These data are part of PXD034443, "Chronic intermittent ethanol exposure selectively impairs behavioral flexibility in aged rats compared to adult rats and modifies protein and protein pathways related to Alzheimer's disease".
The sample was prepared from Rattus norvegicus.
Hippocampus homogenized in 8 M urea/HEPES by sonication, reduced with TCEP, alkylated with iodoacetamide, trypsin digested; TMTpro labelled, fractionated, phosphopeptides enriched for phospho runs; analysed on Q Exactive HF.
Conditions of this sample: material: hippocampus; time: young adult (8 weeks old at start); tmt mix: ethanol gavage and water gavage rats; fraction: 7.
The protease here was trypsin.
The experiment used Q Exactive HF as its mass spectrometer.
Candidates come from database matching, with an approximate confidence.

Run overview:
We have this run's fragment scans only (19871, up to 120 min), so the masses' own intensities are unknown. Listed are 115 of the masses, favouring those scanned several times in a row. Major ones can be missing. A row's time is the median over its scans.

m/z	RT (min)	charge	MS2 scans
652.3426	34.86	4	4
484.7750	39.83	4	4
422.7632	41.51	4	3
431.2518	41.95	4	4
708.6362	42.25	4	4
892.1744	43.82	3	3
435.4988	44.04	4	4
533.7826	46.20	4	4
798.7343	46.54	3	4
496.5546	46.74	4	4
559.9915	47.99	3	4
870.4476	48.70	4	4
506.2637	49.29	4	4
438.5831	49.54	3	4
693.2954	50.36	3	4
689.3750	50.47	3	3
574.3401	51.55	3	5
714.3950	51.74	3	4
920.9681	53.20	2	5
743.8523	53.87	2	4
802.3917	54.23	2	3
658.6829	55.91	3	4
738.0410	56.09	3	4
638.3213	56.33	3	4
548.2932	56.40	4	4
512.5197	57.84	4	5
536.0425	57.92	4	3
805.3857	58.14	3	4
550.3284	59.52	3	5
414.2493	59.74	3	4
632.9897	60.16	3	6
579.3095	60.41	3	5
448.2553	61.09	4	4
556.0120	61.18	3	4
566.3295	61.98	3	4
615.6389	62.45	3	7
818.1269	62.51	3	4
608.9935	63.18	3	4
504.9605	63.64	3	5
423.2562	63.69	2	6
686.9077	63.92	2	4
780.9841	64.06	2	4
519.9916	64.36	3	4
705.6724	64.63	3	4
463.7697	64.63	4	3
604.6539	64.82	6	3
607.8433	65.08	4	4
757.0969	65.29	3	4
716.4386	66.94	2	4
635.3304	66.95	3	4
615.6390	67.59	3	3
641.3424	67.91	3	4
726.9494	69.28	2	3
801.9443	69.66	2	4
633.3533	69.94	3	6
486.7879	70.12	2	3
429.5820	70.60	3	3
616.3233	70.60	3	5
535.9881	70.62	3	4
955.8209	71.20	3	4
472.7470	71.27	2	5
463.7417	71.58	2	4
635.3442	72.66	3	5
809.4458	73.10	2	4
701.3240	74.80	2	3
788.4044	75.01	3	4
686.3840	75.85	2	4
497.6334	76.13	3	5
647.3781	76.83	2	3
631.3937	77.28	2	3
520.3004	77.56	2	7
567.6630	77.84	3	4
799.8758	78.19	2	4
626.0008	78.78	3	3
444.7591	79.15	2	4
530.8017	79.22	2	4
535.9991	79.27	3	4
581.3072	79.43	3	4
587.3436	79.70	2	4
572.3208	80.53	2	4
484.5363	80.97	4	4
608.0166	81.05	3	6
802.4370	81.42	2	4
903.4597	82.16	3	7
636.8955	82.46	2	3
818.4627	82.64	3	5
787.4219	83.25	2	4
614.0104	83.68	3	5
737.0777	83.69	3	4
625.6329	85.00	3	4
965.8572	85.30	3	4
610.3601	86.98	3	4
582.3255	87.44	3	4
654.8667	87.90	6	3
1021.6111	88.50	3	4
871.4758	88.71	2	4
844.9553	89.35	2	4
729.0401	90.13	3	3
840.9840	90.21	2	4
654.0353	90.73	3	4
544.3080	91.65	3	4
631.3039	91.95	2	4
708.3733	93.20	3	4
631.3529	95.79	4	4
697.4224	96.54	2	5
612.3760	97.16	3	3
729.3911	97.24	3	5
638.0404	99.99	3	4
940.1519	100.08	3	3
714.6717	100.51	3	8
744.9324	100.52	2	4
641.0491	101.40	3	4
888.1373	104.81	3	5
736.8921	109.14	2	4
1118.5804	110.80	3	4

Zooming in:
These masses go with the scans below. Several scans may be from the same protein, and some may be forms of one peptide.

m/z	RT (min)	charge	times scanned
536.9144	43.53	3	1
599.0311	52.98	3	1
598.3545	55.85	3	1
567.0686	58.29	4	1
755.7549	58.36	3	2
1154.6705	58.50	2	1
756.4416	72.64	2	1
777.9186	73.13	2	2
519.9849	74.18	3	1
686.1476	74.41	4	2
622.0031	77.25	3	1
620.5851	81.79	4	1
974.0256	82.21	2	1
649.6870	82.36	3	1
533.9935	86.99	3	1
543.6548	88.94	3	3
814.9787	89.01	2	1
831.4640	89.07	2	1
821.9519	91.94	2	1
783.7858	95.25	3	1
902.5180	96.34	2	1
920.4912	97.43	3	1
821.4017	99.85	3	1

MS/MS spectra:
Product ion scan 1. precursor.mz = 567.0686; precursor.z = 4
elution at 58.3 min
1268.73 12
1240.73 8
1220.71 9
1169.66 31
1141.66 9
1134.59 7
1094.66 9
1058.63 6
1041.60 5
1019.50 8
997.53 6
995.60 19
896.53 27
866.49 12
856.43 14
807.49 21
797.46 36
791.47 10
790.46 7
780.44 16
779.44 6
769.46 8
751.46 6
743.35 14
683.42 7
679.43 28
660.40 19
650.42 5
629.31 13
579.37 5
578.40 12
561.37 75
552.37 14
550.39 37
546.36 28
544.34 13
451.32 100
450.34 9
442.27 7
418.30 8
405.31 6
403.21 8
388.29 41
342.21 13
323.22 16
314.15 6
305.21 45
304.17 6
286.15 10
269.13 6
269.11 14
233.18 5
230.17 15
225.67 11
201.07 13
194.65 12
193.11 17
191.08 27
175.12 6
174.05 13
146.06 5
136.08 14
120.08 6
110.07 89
Ion assignments: 451.32 = y(1)+, 110.07 = immonium H, 305.21 = cleaved tag, 797.46 = b(5)+, 546.36 = b(3)+, 896.53 = b(6)+, 660.40 = b(4)+, 995.60 = b(7)+, 552.37 = y(2)+, 1220.71 = b(10)-H2O+, 1094.66 = b(8)+, 769.46 = a(5)+
ID: (+304.21)-GLANHVVVGSVSC(+57.02)ETK(+304.21) [near certain]
From: Rho family-interacting cell polarization regulator 1 (Ripor1, Q4FZU8)

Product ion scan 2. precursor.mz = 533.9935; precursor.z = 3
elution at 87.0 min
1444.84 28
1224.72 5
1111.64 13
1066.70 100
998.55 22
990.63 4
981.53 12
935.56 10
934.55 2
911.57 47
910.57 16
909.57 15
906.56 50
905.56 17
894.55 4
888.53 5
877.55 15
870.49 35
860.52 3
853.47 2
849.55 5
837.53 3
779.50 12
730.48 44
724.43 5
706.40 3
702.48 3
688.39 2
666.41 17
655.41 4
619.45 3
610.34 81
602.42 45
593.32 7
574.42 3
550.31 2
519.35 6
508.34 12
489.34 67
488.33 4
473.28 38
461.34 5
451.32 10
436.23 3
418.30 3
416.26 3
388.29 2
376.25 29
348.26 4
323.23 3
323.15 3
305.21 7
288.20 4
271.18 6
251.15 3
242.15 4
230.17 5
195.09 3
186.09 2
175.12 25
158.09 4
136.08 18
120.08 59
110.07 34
Ion assignments: 610.34 = y(5)+, 489.34 = b(2)+, 120.08 = immonium F, 602.42 = b(3)+, 730.48 = b(4)+, 473.28 = y(4)+, 870.49 = y(7)+, 110.07 = immonium H, 376.25 = b(1)+, 175.12 = y(1)+, 998.55 = y(8)+, 877.55 = b(5)+, 1111.64 = y(9)+, 981.53 = y(8)-NH3+, 305.21 = cleaved tag, 593.32 = y(5)-NH3+, 271.18 = y(2)-NH3+, 1224.72 = y(10)+, 461.34 = a(2)+, 849.55 = a(5)+, 158.09 = y(1)-NH3+, 990.63 = b(6)+, 348.26 = a(1)+, 242.15 = internal IQ, 288.20 = y(2)+, 860.52 = b(5)-NH3+, 251.15 = internal LH, 323.15 = internal HGQ, 574.42 = a(3)+, 702.48 = a(4)+, 416.26 = y(3)+, 436.23 = internal LHGQ, 195.09 = internal HG, 706.40 = y(6)-NH3+, 853.47 = y(7)-NH3+, 186.09 = internal GQ
ID: (+304.21)-AIIQFLHGQLR [near certain]
From: Small glutamine-rich tetratricopeptide repeat-containing protein alpha (Sgta, O70593)

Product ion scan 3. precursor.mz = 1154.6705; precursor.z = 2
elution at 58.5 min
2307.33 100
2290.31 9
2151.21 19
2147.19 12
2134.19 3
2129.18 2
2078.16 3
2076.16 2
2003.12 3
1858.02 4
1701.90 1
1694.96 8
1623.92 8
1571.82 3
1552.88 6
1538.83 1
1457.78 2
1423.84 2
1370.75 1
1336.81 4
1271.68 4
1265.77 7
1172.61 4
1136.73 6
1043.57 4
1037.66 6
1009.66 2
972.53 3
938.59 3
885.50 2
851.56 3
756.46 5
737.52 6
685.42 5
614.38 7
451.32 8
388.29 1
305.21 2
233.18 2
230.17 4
Ion assignments: 1694.96 = b(11)+, 451.32 = y(1)+, 1623.92 = b(10)+, 1265.77 = b(6)+, 614.38 = y(2)+, 1552.88 = b(9)+, 1037.66 = b(4)+, 1136.73 = b(5)+, 737.52 = b(1)+, 685.42 = y(3)+, 756.46 = y(4)+, 1336.81 = b(7)+, 1043.57 = y(7)+, 1172.61 = y(8)+, 1271.68 = y(9)+, 1858.02 = b(12)+, 972.53 = y(6)+, 1571.82 = y(12)+, 851.56 = b(2)+, 938.59 = b(3)+, 1009.66 = a(4)+, 305.21 = cleaved tag, 1423.84 = b(8)+, 1457.78 = y(11)+, 885.50 = y(5)+, 1370.75 = y(10)+
ID: (+304.21)-K(+304.21)NSVVEASEAAYK(+304.21) [near certain]
From: 14-3-3 protein eta (Ywhah, P68511)

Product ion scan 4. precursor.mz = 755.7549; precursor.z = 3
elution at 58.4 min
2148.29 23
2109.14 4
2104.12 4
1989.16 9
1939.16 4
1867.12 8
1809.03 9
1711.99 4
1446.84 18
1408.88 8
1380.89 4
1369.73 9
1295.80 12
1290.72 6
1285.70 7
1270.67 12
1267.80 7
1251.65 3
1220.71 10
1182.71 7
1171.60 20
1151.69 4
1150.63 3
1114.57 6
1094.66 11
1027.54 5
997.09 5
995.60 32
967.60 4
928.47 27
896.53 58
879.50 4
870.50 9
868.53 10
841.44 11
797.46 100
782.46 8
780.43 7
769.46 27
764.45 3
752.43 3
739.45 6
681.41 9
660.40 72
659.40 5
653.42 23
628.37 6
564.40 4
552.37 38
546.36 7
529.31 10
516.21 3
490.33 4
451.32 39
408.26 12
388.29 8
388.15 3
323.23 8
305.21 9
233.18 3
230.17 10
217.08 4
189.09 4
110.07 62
The same neutral mass as scan 1, at another charge and at about the same time. Recurring here: scan 1's b(3)+, b(4)+, b(5)+, b(6)+, b(7)+, b(8)+, y(1)+ and y(2)+.
Ion assignments: 797.46 = b(5)+, 660.40 = b(4)+, 110.07 = immonium H, 896.53 = b(6)+, 451.32 = y(1)+, 552.37 = y(2)+, 995.60 = b(7)+, 928.47 = y(5)+, 769.46 = a(5)+, 1171.60 = y(8)+, 1270.67 = y(9)+, 841.44 = y(4)+, 1094.66 = b(8)+, 868.53 = a(6)+, 1220.71 = b(10)-H2O+, 1369.73 = y(10)+, 305.21 = cleaved tag, 681.41 = y(3)+, 546.36 = b(3)+, 780.43 = b(5)-NH3+, 1114.57 = y(7)+, 1027.54 = y(6)+, 879.50 = b(6)-NH3+, 1151.69 = b(9)+, 967.60 = a(7)+
ID: (+304.21)-GLANHVVVGSVSC(+57.02)ETK(+304.21) [near certain]
From: Rho family-interacting cell polarization regulator 1 (Ripor1, Q4FZU8)

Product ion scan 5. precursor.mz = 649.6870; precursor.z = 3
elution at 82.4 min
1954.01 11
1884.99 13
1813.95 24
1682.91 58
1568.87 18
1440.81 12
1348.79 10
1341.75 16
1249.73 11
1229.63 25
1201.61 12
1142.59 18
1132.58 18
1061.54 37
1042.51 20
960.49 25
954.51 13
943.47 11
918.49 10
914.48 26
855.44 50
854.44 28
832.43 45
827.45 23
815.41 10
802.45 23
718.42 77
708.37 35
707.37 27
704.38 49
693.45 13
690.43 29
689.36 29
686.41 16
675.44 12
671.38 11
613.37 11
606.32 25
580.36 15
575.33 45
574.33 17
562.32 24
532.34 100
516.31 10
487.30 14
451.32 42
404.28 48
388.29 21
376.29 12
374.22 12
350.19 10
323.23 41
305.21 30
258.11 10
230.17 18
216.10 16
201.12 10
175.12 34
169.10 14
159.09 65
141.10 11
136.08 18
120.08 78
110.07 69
Ion assignments: 532.34 = b(2)+, 718.42 = b(3)+, 159.09 = immonium W, 704.38 = y(6)+, 404.28 = b(1)+, 832.43 = y(7)+, 1061.54 = y(9)+, 175.12 = y(1)+, 305.21 = cleaved tag, 690.43 = a(3)+, 1229.63 = y(11)+, 960.49 = y(8)+, 1132.58 = y(10)+, 376.29 = a(1)+, 943.47 = y(8)-NH3+, 516.31 = y(4)+, 815.41 = y(7)-NH3+
ID: (+304.21)-VQWPATQQGMLVER [near certain]
From: Adhesion G protein-coupled receptor L1 (Adgrl1, O88917)

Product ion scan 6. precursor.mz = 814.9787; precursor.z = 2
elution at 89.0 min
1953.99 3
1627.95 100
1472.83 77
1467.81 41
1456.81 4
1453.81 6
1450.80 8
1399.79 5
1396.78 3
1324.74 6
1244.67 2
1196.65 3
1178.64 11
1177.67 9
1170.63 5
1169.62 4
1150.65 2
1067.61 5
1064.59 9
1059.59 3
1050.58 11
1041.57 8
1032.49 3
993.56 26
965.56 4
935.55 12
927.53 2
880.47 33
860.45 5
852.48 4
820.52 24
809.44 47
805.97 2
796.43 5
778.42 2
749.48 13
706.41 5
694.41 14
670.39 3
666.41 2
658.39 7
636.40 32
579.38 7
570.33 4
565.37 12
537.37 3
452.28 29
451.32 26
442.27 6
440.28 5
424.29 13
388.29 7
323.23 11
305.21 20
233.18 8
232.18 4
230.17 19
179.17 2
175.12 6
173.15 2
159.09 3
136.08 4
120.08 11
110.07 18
Ion assignments: 809.44 = b(4)+, 880.47 = b(5)+, 636.40 = y(3)+, 452.28 = b(1)+, 451.32 = y(1)+, 993.56 = b(6)+, 820.52 = y(5)+, 305.21 = cleaved tag, 694.41 = b(3)+, 749.48 = y(4)+, 424.29 = a(1)+, 565.37 = b(2)+, 935.55 = y(6)+, 1050.58 = b(7)+, 1178.64 = b(8)+, 120.08 = immonium F, 1177.67 = y(8)+, 1064.59 = y(7)+, 579.38 = y(2)+, 965.56 = a(6)+, 852.48 = a(5)+, 537.37 = a(2)+, 805.97 = prec-H2O++, 666.41 = a(3)+, 1150.65 = a(8)+
ID: (+304.21)-FLEDALGQK(+304.21) [near certain]
From: Rho family-interacting cell polarization regulator 1 (Ripor1, Q4FZU8)

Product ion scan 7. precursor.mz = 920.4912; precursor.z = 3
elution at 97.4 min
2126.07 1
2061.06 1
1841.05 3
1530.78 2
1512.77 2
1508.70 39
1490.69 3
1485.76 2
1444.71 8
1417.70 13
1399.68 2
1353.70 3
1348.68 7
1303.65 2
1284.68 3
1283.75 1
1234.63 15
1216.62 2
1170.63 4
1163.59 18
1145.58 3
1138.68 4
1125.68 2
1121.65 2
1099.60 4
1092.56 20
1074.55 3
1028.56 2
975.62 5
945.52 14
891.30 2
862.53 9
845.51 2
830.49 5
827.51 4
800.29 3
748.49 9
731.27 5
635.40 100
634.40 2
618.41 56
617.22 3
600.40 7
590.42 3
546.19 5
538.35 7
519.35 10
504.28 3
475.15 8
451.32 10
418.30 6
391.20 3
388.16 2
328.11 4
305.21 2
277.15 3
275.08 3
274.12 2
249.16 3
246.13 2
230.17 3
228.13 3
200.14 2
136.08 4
Ion assignments: 635.40 = y(3)+, 618.41 = b(3)+, 1508.70 = b(11)+, 1092.56 = b(7)+, 1163.59 = b(8)+, 1234.63 = b(9)+, 945.52 = b(6)+, 451.32 = y(1)+, 519.35 = b(2)+, 748.49 = y(4)+, 862.53 = y(5)+, 475.15 = internal PDDM(+15.99), 1444.71 = b(11)-CH4SO+, 1348.68 = b(10)+, 600.40 = b(3)-H2O+, 538.35 = y(2)+, 418.30 = b(1)+, 830.49 = b(5)+, 975.62 = y(6)+, 546.19 = internal PDDM(+15.99)A, 136.08 = immonium Y, 328.11 = internal PDD, 1138.68 = y(7)+, 1170.63 = b(9)-CH4SO+, 1099.60 = b(8)-CH4SO+, 590.42 = a(3)+, 391.20 = internal YLN, 617.22 = internal PDDM(+15.99)AA, 275.08 = internal NC(+57.02), 1284.68 = b(10)-CH4SO+, 277.15 = internal IY, 504.28 = internal IYLN, 228.13 = internal LN, 1145.58 = b(8)-H2O+, 1490.69 = b(11)-H2O+, 1074.55 = b(7)-H2O+, 249.16 = internal IY-CO, 305.21 = cleaved tag, 388.16 = internal NC(+57.02)I, 845.51 = y(5)-NH3+, 1028.56 = b(7)-CH4SO+, 246.13 = internal C(+57.02)I-CO, 1121.65 = y(7)-NH3+, 274.12 = internal C(+57.02)I, 1216.62 = b(9)-H2O+, 200.14 = internal LN-CO, 2061.06 = b(16)-CH4SO+
ID: (+304.21)-LTVPDDM(+15.99)AANC(+57.02)IYLNIPSK(+304.21) [near certain]
From: N(G),N(G)-dimethylarginine dimethylaminohydrolase 1 (Ddah1, O08557)

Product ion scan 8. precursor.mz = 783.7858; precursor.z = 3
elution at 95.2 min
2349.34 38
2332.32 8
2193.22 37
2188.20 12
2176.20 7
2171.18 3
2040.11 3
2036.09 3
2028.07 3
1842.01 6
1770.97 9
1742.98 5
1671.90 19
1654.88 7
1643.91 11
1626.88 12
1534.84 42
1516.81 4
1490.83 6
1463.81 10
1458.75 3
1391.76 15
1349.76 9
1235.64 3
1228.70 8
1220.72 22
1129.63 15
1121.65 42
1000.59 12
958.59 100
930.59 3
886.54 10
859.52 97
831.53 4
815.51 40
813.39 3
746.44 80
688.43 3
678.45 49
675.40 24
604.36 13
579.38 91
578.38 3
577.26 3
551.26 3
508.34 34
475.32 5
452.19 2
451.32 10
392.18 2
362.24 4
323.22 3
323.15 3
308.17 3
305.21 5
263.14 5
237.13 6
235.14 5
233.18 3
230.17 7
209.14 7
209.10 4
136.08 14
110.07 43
Ion assignments: 958.59 = b(7)+, 859.52 = b(6)+, 579.38 = y(3)+, 746.44 = b(5)+, 678.45 = y(4)+, 110.07 = immonium H, 1121.65 = b(8)+, 1534.84 = b(12)+, 815.51 = y(5)+, 2349.34 = prec+, 508.34 = y(2)+, 675.40 = b(4)+, 1220.72 = b(9)+, 1671.90 = b(13)+, 1129.63 = y(8)+, 1391.76 = y(10)+, 136.08 = immonium Y, 604.36 = b(3)+, 1000.59 = y(7)+, 1643.91 = a(13)+, 451.32 = y(1)+, 1463.81 = b(11)+, 886.54 = y(6)+, 1349.76 = b(10)+, 1770.97 = b(14)+, 1228.70 = y(9)+, 1654.88 = b(13)-NH3+, 209.14 = internal HV-CO, 1842.01 = b(15)+, 237.13 = internal HV, 1490.83 = y(11)+, 305.21 = cleaved tag, 235.14 = internal VY-CO, 263.14 = internal VY, 475.32 = b(2)+, 1742.98 = a(14)+, 362.24 = b(1)+, 209.10 = internal AH, 831.53 = a(6)+, 308.17 = internal AHV, 323.15 = internal NAH, 930.59 = a(7)+, 392.18 = internal YVE, 452.19 = internal ENAH
ID: (+304.21)-GLEAALVYVENAHVAGK(+304.21) [near certain]
From: Cytoskeleton-associated protein 5 (Ckap5, A0A8I6ALB1)

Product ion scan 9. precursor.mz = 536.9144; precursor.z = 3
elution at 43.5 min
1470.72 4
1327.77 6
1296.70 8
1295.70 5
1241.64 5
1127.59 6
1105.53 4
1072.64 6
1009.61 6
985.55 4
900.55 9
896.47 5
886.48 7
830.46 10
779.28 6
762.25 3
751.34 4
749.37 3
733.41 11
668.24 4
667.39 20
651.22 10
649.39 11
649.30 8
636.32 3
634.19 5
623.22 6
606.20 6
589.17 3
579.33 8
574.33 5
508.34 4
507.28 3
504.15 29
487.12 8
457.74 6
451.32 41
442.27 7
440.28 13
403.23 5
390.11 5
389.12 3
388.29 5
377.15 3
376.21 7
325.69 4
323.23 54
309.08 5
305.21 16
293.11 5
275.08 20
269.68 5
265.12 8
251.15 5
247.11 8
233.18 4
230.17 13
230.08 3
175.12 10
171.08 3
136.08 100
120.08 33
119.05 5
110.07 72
Ion assignments: 136.08 = immonium Y, 451.32 = y(1)+, 120.08 = immonium F, 504.15 = b(4)+, 275.08 = b(2)+, 667.39 = y(3)+, 305.21 = cleaved tag, 649.39 = y(3)-H2O+, 830.46 = y(4)+, 651.22 = b(5)+, 487.12 = b(4)-NH3+, 265.12 = internal YE-CO, 623.22 = a(5)+, 779.28 = b(6)+, 269.68 = y(2)++, 390.11 = internal C(+57.02)ND, 634.19 = b(5)-NH3+, 293.11 = internal YE, 325.69 = y(3)-NH3++, 389.12 = b(3)+, 762.25 = b(6)-NH3+, 377.15 = internal NDF, 230.08 = internal ND
ID: NC(+57.02)NDFQYESK(+304.21) [near certain]
From: 14-3-3 protein eta (Ywhah, P68511)

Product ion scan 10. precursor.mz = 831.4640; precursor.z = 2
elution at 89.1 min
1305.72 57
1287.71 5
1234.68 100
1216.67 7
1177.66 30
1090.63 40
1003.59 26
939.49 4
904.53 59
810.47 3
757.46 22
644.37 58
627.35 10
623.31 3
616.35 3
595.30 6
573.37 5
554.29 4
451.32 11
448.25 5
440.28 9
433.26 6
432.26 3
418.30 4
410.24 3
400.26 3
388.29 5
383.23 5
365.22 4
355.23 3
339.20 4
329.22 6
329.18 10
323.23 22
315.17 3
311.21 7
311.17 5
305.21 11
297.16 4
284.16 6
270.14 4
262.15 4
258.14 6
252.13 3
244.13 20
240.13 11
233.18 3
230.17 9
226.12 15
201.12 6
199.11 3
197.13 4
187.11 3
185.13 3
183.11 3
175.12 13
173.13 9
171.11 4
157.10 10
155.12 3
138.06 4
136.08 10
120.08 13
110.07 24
Ion assignments: 1234.68 = y(12)+, 904.53 = y(8)+, 644.37 = y(6)+, 1305.72 = y(13)+, 1090.63 = y(10)+, 1177.66 = y(11)+, 1003.59 = y(9)+, 757.46 = y(7)+, 244.13 = b(3)+, 226.12 = b(3)-H2O+, 175.12 = y(1)+, 120.08 = immonium F, 240.13 = internal GSL-H2O, 329.18 = internal GSLA, 157.10 = b(2)+, 627.35 = y(6)-NH3+, 173.13 = internal SL-CO, 1216.67 = y(12)-H2O+, 201.12 = internal SL, 258.14 = internal GSL, 284.16 = internal PVS, 1287.71 = y(13)-H2O+, 448.25 = y(4)+, 383.23 = internal PVSV, 339.20 = b(4)-H2O+, 262.15 = y(2)+, 197.13 = internal PV, 554.29 = b(7)-H2O+, 187.11 = internal SV, 410.24 = b(5)-H2O+, 185.13 = internal LA, 183.11 = internal SL-H2O
ID: VGSLAGSSVFLPVSVSR [near certain]
From: Metal transporter (Cnnm1, A0A8I6G7K3)

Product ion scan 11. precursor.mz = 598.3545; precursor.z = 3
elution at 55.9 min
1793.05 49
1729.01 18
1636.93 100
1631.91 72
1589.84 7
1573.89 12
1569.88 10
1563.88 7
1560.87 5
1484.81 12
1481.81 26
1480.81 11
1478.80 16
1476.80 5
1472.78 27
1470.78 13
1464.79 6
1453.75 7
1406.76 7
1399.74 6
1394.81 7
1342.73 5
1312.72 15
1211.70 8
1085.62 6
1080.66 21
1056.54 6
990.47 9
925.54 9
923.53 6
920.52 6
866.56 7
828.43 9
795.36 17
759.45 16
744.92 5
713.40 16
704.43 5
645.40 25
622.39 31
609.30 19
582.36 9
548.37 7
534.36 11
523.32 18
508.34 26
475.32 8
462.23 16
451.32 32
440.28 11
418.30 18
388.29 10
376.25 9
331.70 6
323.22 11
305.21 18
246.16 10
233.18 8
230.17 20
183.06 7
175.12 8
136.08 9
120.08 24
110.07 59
Ion assignments: 1793.05 = prec+, 451.32 = y(1)+, 1080.66 = b(4)+, 305.21 = cleaved tag, 713.40 = y(3)+, 582.36 = y(2)+, 828.43 = y(4)+, 1211.70 = b(5)+, 866.56 = b(2)+, 1056.54 = y(6)+, 1342.73 = b(6)+
ID: (+304.21)-K(+304.21)EVDMMK(+304.21) [likely]; else (+304.21)-K(+304.21)VEDMMK(+304.21) [long shot]
Different peptides fit this precursor.
From: N(G),N(G)-dimethylarginine dimethylaminohydrolase 1 (Ddah1, O08557), if the peptide is right

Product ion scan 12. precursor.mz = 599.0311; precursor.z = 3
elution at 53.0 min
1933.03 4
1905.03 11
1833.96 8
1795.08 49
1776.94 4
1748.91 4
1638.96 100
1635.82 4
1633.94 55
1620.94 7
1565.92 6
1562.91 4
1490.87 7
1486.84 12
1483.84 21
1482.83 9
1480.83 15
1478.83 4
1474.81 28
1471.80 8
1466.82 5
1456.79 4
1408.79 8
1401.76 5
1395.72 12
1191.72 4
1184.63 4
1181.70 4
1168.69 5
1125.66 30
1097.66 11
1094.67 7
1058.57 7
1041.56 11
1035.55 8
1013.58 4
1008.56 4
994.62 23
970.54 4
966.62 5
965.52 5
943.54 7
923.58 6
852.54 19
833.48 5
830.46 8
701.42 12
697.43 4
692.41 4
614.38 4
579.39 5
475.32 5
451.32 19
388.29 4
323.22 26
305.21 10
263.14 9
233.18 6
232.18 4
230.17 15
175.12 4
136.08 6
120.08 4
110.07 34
Ion assignments: 1795.08 = prec+, 852.54 = b(2)+, 451.32 = y(1)+, 701.42 = y(3)+, 305.21 = cleaved tag, 830.46 = y(4)+, 1094.67 = b(4)+, 943.54 = y(5)+, 1058.57 = y(6)+, 136.08 = immonium Y, 614.38 = y(2)+, 1181.70 = b(5)+
ID: (+304.21)-K(+304.21)DIESYK(+304.21) [very likely]
From: Golgi SNAP receptor complex member 1 (Gosr1, Q62931)

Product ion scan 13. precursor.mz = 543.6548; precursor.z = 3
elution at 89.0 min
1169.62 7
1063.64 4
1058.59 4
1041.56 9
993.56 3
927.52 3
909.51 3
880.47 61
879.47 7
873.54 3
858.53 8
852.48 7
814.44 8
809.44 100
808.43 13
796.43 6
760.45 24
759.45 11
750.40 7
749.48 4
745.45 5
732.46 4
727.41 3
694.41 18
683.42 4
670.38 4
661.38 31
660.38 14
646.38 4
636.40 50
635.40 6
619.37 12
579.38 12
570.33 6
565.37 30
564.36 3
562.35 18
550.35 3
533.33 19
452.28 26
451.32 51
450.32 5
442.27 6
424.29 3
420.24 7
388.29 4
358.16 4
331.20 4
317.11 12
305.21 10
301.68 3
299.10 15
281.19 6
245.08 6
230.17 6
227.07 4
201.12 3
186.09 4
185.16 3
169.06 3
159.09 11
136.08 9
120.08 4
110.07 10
Same neutral mass as scan 6, in a different charge state and at about the same time. The peaks in common include that scan's b(3)+, b(4)+, b(5)+, b(6)+, y(1)+, y(2)+, y(3)+ and y(4)+.
Ion assignments: 809.44 = b(4)+, 880.47 = b(5)+, 451.32 = y(1)+, 636.40 = y(3)+, 565.37 = b(2)+, 452.28 = b(1)+, 562.35 = y(2)-NH3+, 694.41 = b(3)+, 619.37 = y(3)-NH3+, 579.38 = y(2)+, 305.21 = cleaved tag, 852.48 = a(5)+, 245.08 = internal ED, 227.07 = internal ED-H2O, 749.48 = y(4)+, 186.09 = internal GQ, 120.08 = immonium F, 732.46 = y(4)-NH3+, 358.16 = internal LED, 424.29 = a(1)+, 993.56 = b(6)+
ID: (+304.21)-FLEDALGQK(+304.21) [near certain]
From: Rho family-interacting cell polarization regulator 1 (Ripor1, Q4FZU8)

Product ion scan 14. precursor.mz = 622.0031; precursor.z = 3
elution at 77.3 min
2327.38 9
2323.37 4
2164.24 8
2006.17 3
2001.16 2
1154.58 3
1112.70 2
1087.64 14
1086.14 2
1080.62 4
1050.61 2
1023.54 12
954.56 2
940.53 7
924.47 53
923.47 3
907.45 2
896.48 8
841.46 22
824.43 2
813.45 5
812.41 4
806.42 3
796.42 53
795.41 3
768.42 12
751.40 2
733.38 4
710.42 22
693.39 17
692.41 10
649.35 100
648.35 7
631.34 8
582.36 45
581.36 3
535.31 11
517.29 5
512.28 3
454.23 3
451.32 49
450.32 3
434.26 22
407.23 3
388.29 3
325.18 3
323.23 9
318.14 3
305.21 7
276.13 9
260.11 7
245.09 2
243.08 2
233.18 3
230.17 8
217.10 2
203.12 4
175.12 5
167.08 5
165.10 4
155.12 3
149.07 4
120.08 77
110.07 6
Ion assignments: 649.35 = b(3)+, 120.08 = immonium F, 796.42 = b(4)+, 924.47 = b(5)+, 451.32 = y(1)+, 582.36 = y(2)+, 841.46 = y(4)+, 710.42 = y(3)+, 434.26 = b(1)+, 693.39 = y(3)-NH3+, 1023.54 = b(6)+, 768.42 = a(4)+, 535.31 = b(2)+, 692.41 = y(3)-H2O+, 276.13 = internal FQ, 896.48 = a(5)+, 631.34 = b(3)-H2O+, 305.21 = cleaved tag, 260.11 = internal MQ, 940.53 = y(5)+, 517.29 = b(2)-H2O+, 1154.58 = b(7)+, 907.45 = b(5)-NH3+, 824.43 = y(4)-NH3+
ID: (+304.21)-ETNFQVMQMK(+304.21) [near certain]
From: Cytoskeleton-associated protein 5 (Ckap5, A0A8I6ALB1)

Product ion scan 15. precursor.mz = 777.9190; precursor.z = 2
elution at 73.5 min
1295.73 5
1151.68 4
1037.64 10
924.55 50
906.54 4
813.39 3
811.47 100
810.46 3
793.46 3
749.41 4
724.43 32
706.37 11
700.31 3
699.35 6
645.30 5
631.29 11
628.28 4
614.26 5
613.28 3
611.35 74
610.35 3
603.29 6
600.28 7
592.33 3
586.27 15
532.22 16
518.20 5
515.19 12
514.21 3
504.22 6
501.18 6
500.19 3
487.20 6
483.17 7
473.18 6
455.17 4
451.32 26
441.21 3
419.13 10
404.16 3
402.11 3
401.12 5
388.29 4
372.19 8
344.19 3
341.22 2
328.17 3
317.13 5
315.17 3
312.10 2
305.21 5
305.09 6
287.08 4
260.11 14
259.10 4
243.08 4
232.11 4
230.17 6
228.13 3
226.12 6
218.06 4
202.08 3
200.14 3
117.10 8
Ion assignments: none
ID: unassigned

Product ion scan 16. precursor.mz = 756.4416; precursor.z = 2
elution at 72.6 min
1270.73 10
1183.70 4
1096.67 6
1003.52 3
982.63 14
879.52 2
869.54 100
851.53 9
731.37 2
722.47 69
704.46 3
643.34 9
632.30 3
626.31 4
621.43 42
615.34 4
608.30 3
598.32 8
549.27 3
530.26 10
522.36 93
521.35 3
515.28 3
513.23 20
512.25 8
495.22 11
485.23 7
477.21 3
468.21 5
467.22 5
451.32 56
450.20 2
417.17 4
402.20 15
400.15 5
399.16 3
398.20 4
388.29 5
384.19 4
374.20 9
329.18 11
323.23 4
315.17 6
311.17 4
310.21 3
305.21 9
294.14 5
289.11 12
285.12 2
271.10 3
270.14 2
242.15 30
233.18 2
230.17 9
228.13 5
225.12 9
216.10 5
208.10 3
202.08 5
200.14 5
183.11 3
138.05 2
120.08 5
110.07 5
Ion assignments: 869.54 = y(5)+, 522.36 = y(2)+, 722.47 = y(4)+, 451.32 = y(1)+, 621.43 = y(3)+, 242.15 = b(2)+, 513.23 = b(5)-NH3+, 402.20 = internal SSNI, 982.63 = y(6)+, 289.11 = internal SSN, 329.18 = b(3)+, 530.26 = b(5)+, 1270.73 = y(9)+, 225.12 = b(2)-NH3+, 305.21 = cleaved tag, 851.53 = y(5)-H2O+, 643.34 = b(6)+, 512.25 = b(5)-H2O+, 1096.67 = y(7)+, 315.17 = internal SNI, 202.08 = internal SN, 200.14 = internal NI-CO, 216.10 = internal QS, 228.13 = internal NI, 120.08 = immonium F, 311.17 = b(3)-H2O+, 398.20 = b(4)-H2O+, 615.34 = a(6)+, 1183.70 = y(8)+, 626.31 = b(6)-NH3+, 417.17 = internal QSSN, 704.46 = y(4)-H2O+, 271.10 = internal SSN-H2O
ID: LQSSNIFTVAK(+304.21) [near certain]
From: AP-1 complex subunit beta-1 (Ap1b1, P52303)

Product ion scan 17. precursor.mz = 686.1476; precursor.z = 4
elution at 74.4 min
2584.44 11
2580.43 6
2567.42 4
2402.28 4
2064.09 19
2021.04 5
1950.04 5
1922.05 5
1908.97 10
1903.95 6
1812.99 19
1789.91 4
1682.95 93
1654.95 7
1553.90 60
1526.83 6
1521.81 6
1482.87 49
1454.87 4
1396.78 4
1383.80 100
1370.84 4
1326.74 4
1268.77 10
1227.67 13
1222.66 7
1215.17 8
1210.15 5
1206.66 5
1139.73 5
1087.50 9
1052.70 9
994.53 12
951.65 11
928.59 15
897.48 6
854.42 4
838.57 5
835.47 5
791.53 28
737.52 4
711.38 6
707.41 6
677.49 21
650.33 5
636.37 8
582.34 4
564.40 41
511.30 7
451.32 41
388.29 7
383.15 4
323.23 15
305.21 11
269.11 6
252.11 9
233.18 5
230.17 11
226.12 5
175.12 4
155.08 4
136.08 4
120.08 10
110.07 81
Ion assignments: 1383.80 = b(7)+, 1682.95 = b(10)+, 110.07 = immonium H, 1553.90 = b(9)+, 1482.87 = b(8)+, 564.40 = y(2)+, 451.32 = y(1)+, 791.53 = y(4)+, 677.49 = y(3)+, 928.59 = y(5)+, 951.65 = b(3)+, 305.21 = cleaved tag, 1268.77 = b(6)+, 1052.70 = b(4)+, 252.11 = internal HN, 1654.95 = a(10)+, 269.11 = internal MH, 838.57 = b(2)+, 1139.73 = b(5)+, 737.52 = b(1)+, 1454.87 = a(8)+, 383.15 = internal MHN
ID: (+304.21)-K(+304.21)TITSEDVAEMHNILK(+304.21) [near certain]
From: Phosphatidylinositol 5-phosphate 4-kinase type-2 alpha (Pip4k2a, Q9R0I8)

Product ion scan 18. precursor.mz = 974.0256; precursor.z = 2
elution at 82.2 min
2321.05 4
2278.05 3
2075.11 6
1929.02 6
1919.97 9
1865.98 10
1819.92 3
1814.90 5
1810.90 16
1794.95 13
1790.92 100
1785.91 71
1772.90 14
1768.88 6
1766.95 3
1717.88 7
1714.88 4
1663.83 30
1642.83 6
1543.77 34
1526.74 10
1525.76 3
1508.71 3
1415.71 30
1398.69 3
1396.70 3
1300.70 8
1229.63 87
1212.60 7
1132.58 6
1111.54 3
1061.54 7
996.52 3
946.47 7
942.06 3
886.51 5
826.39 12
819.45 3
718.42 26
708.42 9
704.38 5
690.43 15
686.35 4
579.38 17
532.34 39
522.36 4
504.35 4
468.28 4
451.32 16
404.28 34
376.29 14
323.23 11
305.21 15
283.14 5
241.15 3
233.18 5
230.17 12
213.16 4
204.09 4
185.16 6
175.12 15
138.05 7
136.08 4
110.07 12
Same neutral mass as scan 5, at another charge and at about the same time. The peaks in common include that scan's b(1)+, b(2)+, b(3)+, y(1)+, y(6)+, y(9)+, y(10)+ and y(11)+.
Ion assignments: 1229.63 = y(11)+, 532.34 = b(2)+, 1543.77 = y(13)+, 404.28 = b(1)+, 1415.71 = y(12)+, 718.42 = b(3)+, 690.43 = a(3)+, 175.12 = y(1)+, 305.21 = cleaved tag, 376.29 = a(1)+, 1526.74 = y(13)-NH3+, 1300.70 = b(9)+, 1061.54 = y(9)+, 1212.60 = y(11)-NH3+, 1132.58 = y(10)+, 185.16 = internal LV-CO, 704.38 = y(6)+, 886.51 = b(5)+, 213.16 = internal LV, 504.35 = a(2)+, 1525.76 = y(13)-H2O+, 1398.69 = y(12)-NH3+
ID: (+304.21)-VQWPATQQGMLVER [near certain]
From: Adhesion G protein-coupled receptor L1 (Adgrl1, O88917)

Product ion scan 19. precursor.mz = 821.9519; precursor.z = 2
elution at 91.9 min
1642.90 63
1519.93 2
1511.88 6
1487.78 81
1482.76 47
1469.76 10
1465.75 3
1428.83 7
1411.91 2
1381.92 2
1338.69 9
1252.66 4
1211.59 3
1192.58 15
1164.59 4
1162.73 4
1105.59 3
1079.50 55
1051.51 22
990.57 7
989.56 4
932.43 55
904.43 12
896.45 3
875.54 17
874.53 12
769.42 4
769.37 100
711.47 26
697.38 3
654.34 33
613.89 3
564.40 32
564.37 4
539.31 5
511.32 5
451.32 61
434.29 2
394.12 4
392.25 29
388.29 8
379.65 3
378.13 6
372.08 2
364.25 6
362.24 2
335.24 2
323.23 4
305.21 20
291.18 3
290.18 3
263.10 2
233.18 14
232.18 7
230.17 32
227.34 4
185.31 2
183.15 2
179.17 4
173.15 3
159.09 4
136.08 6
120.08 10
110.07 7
Ion assignments: 769.37 = b(4)+, 1642.90 = prec+, 451.32 = y(1)+, 932.43 = b(5)+, 1079.50 = b(6)+, 654.34 = b(3)+, 564.40 = y(2)+, 392.25 = b(1)+, 711.47 = y(3)+, 1051.51 = a(6)+, 305.21 = cleaved tag, 1192.58 = b(7)+, 874.53 = y(4)+, 904.43 = a(5)+, 120.08 = immonium F, 364.25 = a(1)+, 136.08 = immonium Y, 378.13 = internal FDD, 511.32 = a(2)+, 539.31 = b(2)+, 989.56 = y(5)+, 1164.59 = a(7)+, 394.12 = internal DDY, 263.10 = internal FD, 434.29 = y(1)-NH3+
ID: (+304.21)-SFDDYFLK(+304.21) [near certain]
From: Metabotropic glutamate receptor 1 (Grm1, P23385)

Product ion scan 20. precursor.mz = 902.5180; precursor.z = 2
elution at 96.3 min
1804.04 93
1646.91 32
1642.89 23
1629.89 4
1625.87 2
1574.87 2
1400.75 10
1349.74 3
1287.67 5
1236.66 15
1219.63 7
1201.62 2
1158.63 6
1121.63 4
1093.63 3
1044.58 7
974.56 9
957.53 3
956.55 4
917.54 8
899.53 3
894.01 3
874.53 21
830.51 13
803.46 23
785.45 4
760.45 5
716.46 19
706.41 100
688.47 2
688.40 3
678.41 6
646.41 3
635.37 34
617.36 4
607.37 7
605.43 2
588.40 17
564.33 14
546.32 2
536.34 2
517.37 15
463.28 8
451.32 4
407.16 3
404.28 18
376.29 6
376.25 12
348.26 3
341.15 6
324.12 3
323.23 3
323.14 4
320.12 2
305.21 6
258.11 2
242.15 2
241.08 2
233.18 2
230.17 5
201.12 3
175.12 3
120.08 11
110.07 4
Ion assignments: 1804.04 = prec+, 404.28 = b(1)+, 517.37 = b(2)+, 120.08 = immonium F, 1400.75 = y(12)+, 1044.58 = y(9)+, 305.21 = cleaved tag, 376.29 = a(1)+, 1158.63 = y(10)+, 1287.67 = y(11)+, 760.45 = b(4)+, 175.12 = y(1)+, 646.41 = b(3)+, 894.01 = prec-NH3++
ID: (+304.21)-VIENPFLNGEVIR [likely]
From: 3-hydroxyacyl-CoA dehydrogenase type-2 (Hsd17b10, O70351), if the peptide is right

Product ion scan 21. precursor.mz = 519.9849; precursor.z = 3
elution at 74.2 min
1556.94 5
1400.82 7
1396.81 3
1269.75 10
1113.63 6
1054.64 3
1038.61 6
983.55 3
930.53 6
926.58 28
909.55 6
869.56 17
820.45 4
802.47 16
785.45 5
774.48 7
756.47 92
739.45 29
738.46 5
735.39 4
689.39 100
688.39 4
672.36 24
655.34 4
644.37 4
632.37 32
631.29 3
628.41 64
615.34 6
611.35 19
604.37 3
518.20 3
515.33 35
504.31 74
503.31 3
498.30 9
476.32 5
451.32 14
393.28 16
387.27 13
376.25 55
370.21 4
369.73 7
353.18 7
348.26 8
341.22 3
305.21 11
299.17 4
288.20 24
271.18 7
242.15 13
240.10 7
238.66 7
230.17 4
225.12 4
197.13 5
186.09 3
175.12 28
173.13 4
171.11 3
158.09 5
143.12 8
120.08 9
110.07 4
Ion assignments: 689.39 = b(4)+, 756.47 = y(6)+, 504.31 = b(2)+, 628.41 = y(5)+, 376.25 = b(1)+, 515.33 = y(4)+, 632.37 = b(3)+, 739.45 = y(6)-NH3+, 926.58 = y(8)+, 175.12 = y(1)+, 288.20 = y(2)+, 672.36 = b(4)-NH3+, 869.56 = y(7)+, 802.47 = b(5)+, 242.15 = internal LQ, 387.27 = y(3)+, 305.21 = cleaved tag, 498.30 = y(4)-NH3+, 143.12 = internal GL-CO, 348.26 = a(1)+, 271.18 = y(2)-NH3+, 774.48 = a(5)+, 615.34 = b(3)-NH3+, 930.53 = b(6)+, 909.55 = y(8)-NH3+, 158.09 = y(1)-NH3+, 476.32 = a(2)+, 785.45 = b(5)-NH3+, 299.17 = internal QGL, 370.21 = internal QLQ, 186.09 = internal QG, 341.22 = internal LQV, 171.11 = internal GL, 604.37 = a(3)+, 1054.64 = y(9)+
ID: (+304.21)-AQQGLQLQVLR [near certain]
From: Leucine zipper putative tumor suppressor 3 (Lzts3, Q8K1Q4)

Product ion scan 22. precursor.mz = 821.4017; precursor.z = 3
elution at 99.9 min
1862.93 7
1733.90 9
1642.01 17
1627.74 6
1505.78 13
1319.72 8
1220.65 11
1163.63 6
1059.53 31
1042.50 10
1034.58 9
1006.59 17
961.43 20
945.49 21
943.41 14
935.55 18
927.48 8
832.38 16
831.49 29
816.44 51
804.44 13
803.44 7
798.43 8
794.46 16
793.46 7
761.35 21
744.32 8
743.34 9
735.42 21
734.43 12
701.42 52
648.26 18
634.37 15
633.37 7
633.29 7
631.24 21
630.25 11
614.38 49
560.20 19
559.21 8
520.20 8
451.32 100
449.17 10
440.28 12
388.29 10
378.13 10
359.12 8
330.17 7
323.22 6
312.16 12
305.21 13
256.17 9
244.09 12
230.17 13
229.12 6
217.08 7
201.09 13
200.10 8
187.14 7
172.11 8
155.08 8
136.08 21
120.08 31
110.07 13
Ion assignments: 451.32 = y(1)+, 701.42 = y(3)+, 816.44 = y(4)+, 614.38 = y(2)+, 120.08 = immonium F, 1059.53 = y(6)+, 761.35 = b(7)+, 136.08 = immonium Y, 945.49 = y(5)+, 631.24 = b(6)-NH3+, 961.43 = b(9)+, 560.20 = b(5)-NH3+, 648.26 = b(6)+, 832.38 = b(8)+, 943.41 = b(9)-H2O+, 305.21 = cleaved tag, 201.09 = internal AE, 312.16 = internal LDT-H2O, 244.09 = internal NE, 630.25 = b(6)-H2O+, 378.13 = internal FDD, 1042.50 = y(6)-NH3+, 449.17 = internal AFDD, 256.17 = internal AIA, 743.34 = b(7)-H2O+, 200.10 = b(2)+, 927.48 = y(5)-H2O+, 744.32 = b(7)-NH3+, 559.21 = b(5)-H2O+, 172.11 = a(2)+, 798.43 = y(4)-H2O+, 359.12 = internal NED, 330.17 = internal LDT, 217.08 = internal DT, 229.12 = internal LD
ID: QAFDDAIAELDTLNEDSYK(+304.21) [near certain]
From: 14-3-3 protein eta (Ywhah, P68511)

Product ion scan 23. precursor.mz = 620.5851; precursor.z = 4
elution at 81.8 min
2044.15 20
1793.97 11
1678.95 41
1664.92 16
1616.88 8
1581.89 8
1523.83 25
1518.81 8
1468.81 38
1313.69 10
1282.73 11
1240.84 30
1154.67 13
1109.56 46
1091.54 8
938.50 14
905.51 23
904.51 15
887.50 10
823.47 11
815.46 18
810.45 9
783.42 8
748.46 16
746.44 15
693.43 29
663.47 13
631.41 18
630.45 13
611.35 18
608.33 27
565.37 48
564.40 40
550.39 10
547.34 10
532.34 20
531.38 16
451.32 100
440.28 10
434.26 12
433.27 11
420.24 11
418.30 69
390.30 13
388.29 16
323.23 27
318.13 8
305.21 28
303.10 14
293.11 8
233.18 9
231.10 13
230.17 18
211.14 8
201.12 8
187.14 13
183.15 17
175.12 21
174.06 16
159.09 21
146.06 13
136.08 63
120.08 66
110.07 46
Ion assignments: 110.07 = immonium H, 1678.95 = y(12)+, 1468.81 = y(10)+, 305.21 = cleaved tag, 608.33 = y(6)+, 159.09 = immonium W, 175.12 = y(1)+, 174.06 = b(1)+, 303.10 = b(2)+, 146.06 = a(1)+, 1154.67 = y(8)+, 1282.73 = y(9)+, 1581.89 = y(11)+
ID: (+42.01)-MEANVTIPIWQNK(+304.21)PHGAAR [near certain]
From: Mitochondrial fission regulator 1-like (Mtfr1l, Q5XII9)

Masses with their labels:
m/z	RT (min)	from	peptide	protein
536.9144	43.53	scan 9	NC(+57.02)NDFQYESK(+304.21)	Ywhah
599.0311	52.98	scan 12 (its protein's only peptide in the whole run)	(+304.21)-K(+304.21)DIESYK(+304.21)	Gosr1 (rests on one peptide)
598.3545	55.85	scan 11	(+304.21)-K(+304.21)EVDMMK(+304.21) (uncertain)	Ddah1, if the peptide is right
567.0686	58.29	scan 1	(+304.21)-GLANHVVVGSVSC(+57.02)ETK(+304.21)	Ripor1
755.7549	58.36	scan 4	(+304.21)-GLANHVVVGSVSC(+57.02)ETK(+304.21)	Ripor1
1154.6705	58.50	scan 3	(+304.21)-K(+304.21)NSVVEASEAAYK(+304.21)	Ywhah
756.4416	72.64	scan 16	LQSSNIFTVAK(+304.21)	Ap1b1
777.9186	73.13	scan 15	not assigned	-
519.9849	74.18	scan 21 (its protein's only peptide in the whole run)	(+304.21)-AQQGLQLQVLR	Lzts3 (rests on one peptide)
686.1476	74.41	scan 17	(+304.21)-K(+304.21)TITSEDVAEMHNILK(+304.21)	Pip4k2a
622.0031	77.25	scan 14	(+304.21)-ETNFQVMQMK(+304.21)	Ckap5
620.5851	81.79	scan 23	(+42.01)-MEANVTIPIWQNK(+304.21)PHGAAR	Mtfr1l
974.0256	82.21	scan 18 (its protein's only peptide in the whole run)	(+304.21)-VQWPATQQGMLVER	Adgrl1 (rests on one peptide)
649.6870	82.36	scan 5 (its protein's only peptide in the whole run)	(+304.21)-VQWPATQQGMLVER	Adgrl1 (rests on one peptide)
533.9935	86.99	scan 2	(+304.21)-AIIQFLHGQLR	Sgta
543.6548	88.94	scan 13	(+304.21)-FLEDALGQK(+304.21)	Ripor1
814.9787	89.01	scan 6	(+304.21)-FLEDALGQK(+304.21)	Ripor1
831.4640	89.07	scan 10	VGSLAGSSVFLPVSVSR	Cnnm1
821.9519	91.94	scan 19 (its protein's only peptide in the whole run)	(+304.21)-SFDDYFLK(+304.21)	Grm1 (rests on one peptide)
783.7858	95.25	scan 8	(+304.21)-GLEAALVYVENAHVAGK(+304.21)	Ckap5
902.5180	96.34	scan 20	(+304.21)-VIENPFLNGEVIR (uncertain)	Hsd17b10, if the peptide is right
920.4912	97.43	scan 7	(+304.21)-LTVPDDM(+15.99)AANC(+57.02)IYLNIPSK(+304.21)	Ddah1
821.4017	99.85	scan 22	QAFDDAIAELDTLNEDSYK(+304.21)	Ywhah

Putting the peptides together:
- Scans 1, 4, 6 and 13: 2 peptides of Rho family-interacting cell polarization regulator 1 (Ripor1, Q4FZU8). These scans cover residues 273-288 and 1013-1021 of its 1217 residues.
- Scans 3, 9 and 22: 3 peptides of 14-3-3 protein eta (Ywhah, P68511). These scans cover residues 111-120, 143-155 and 199-217 of its 246 residues.
- Scans 8 and 14: 2 peptides of Cytoskeleton-associated protein 5 (Ckap5, A0A8I6ALB1). These scans cover residues 68-84 and 652-661 of its 2040 residues.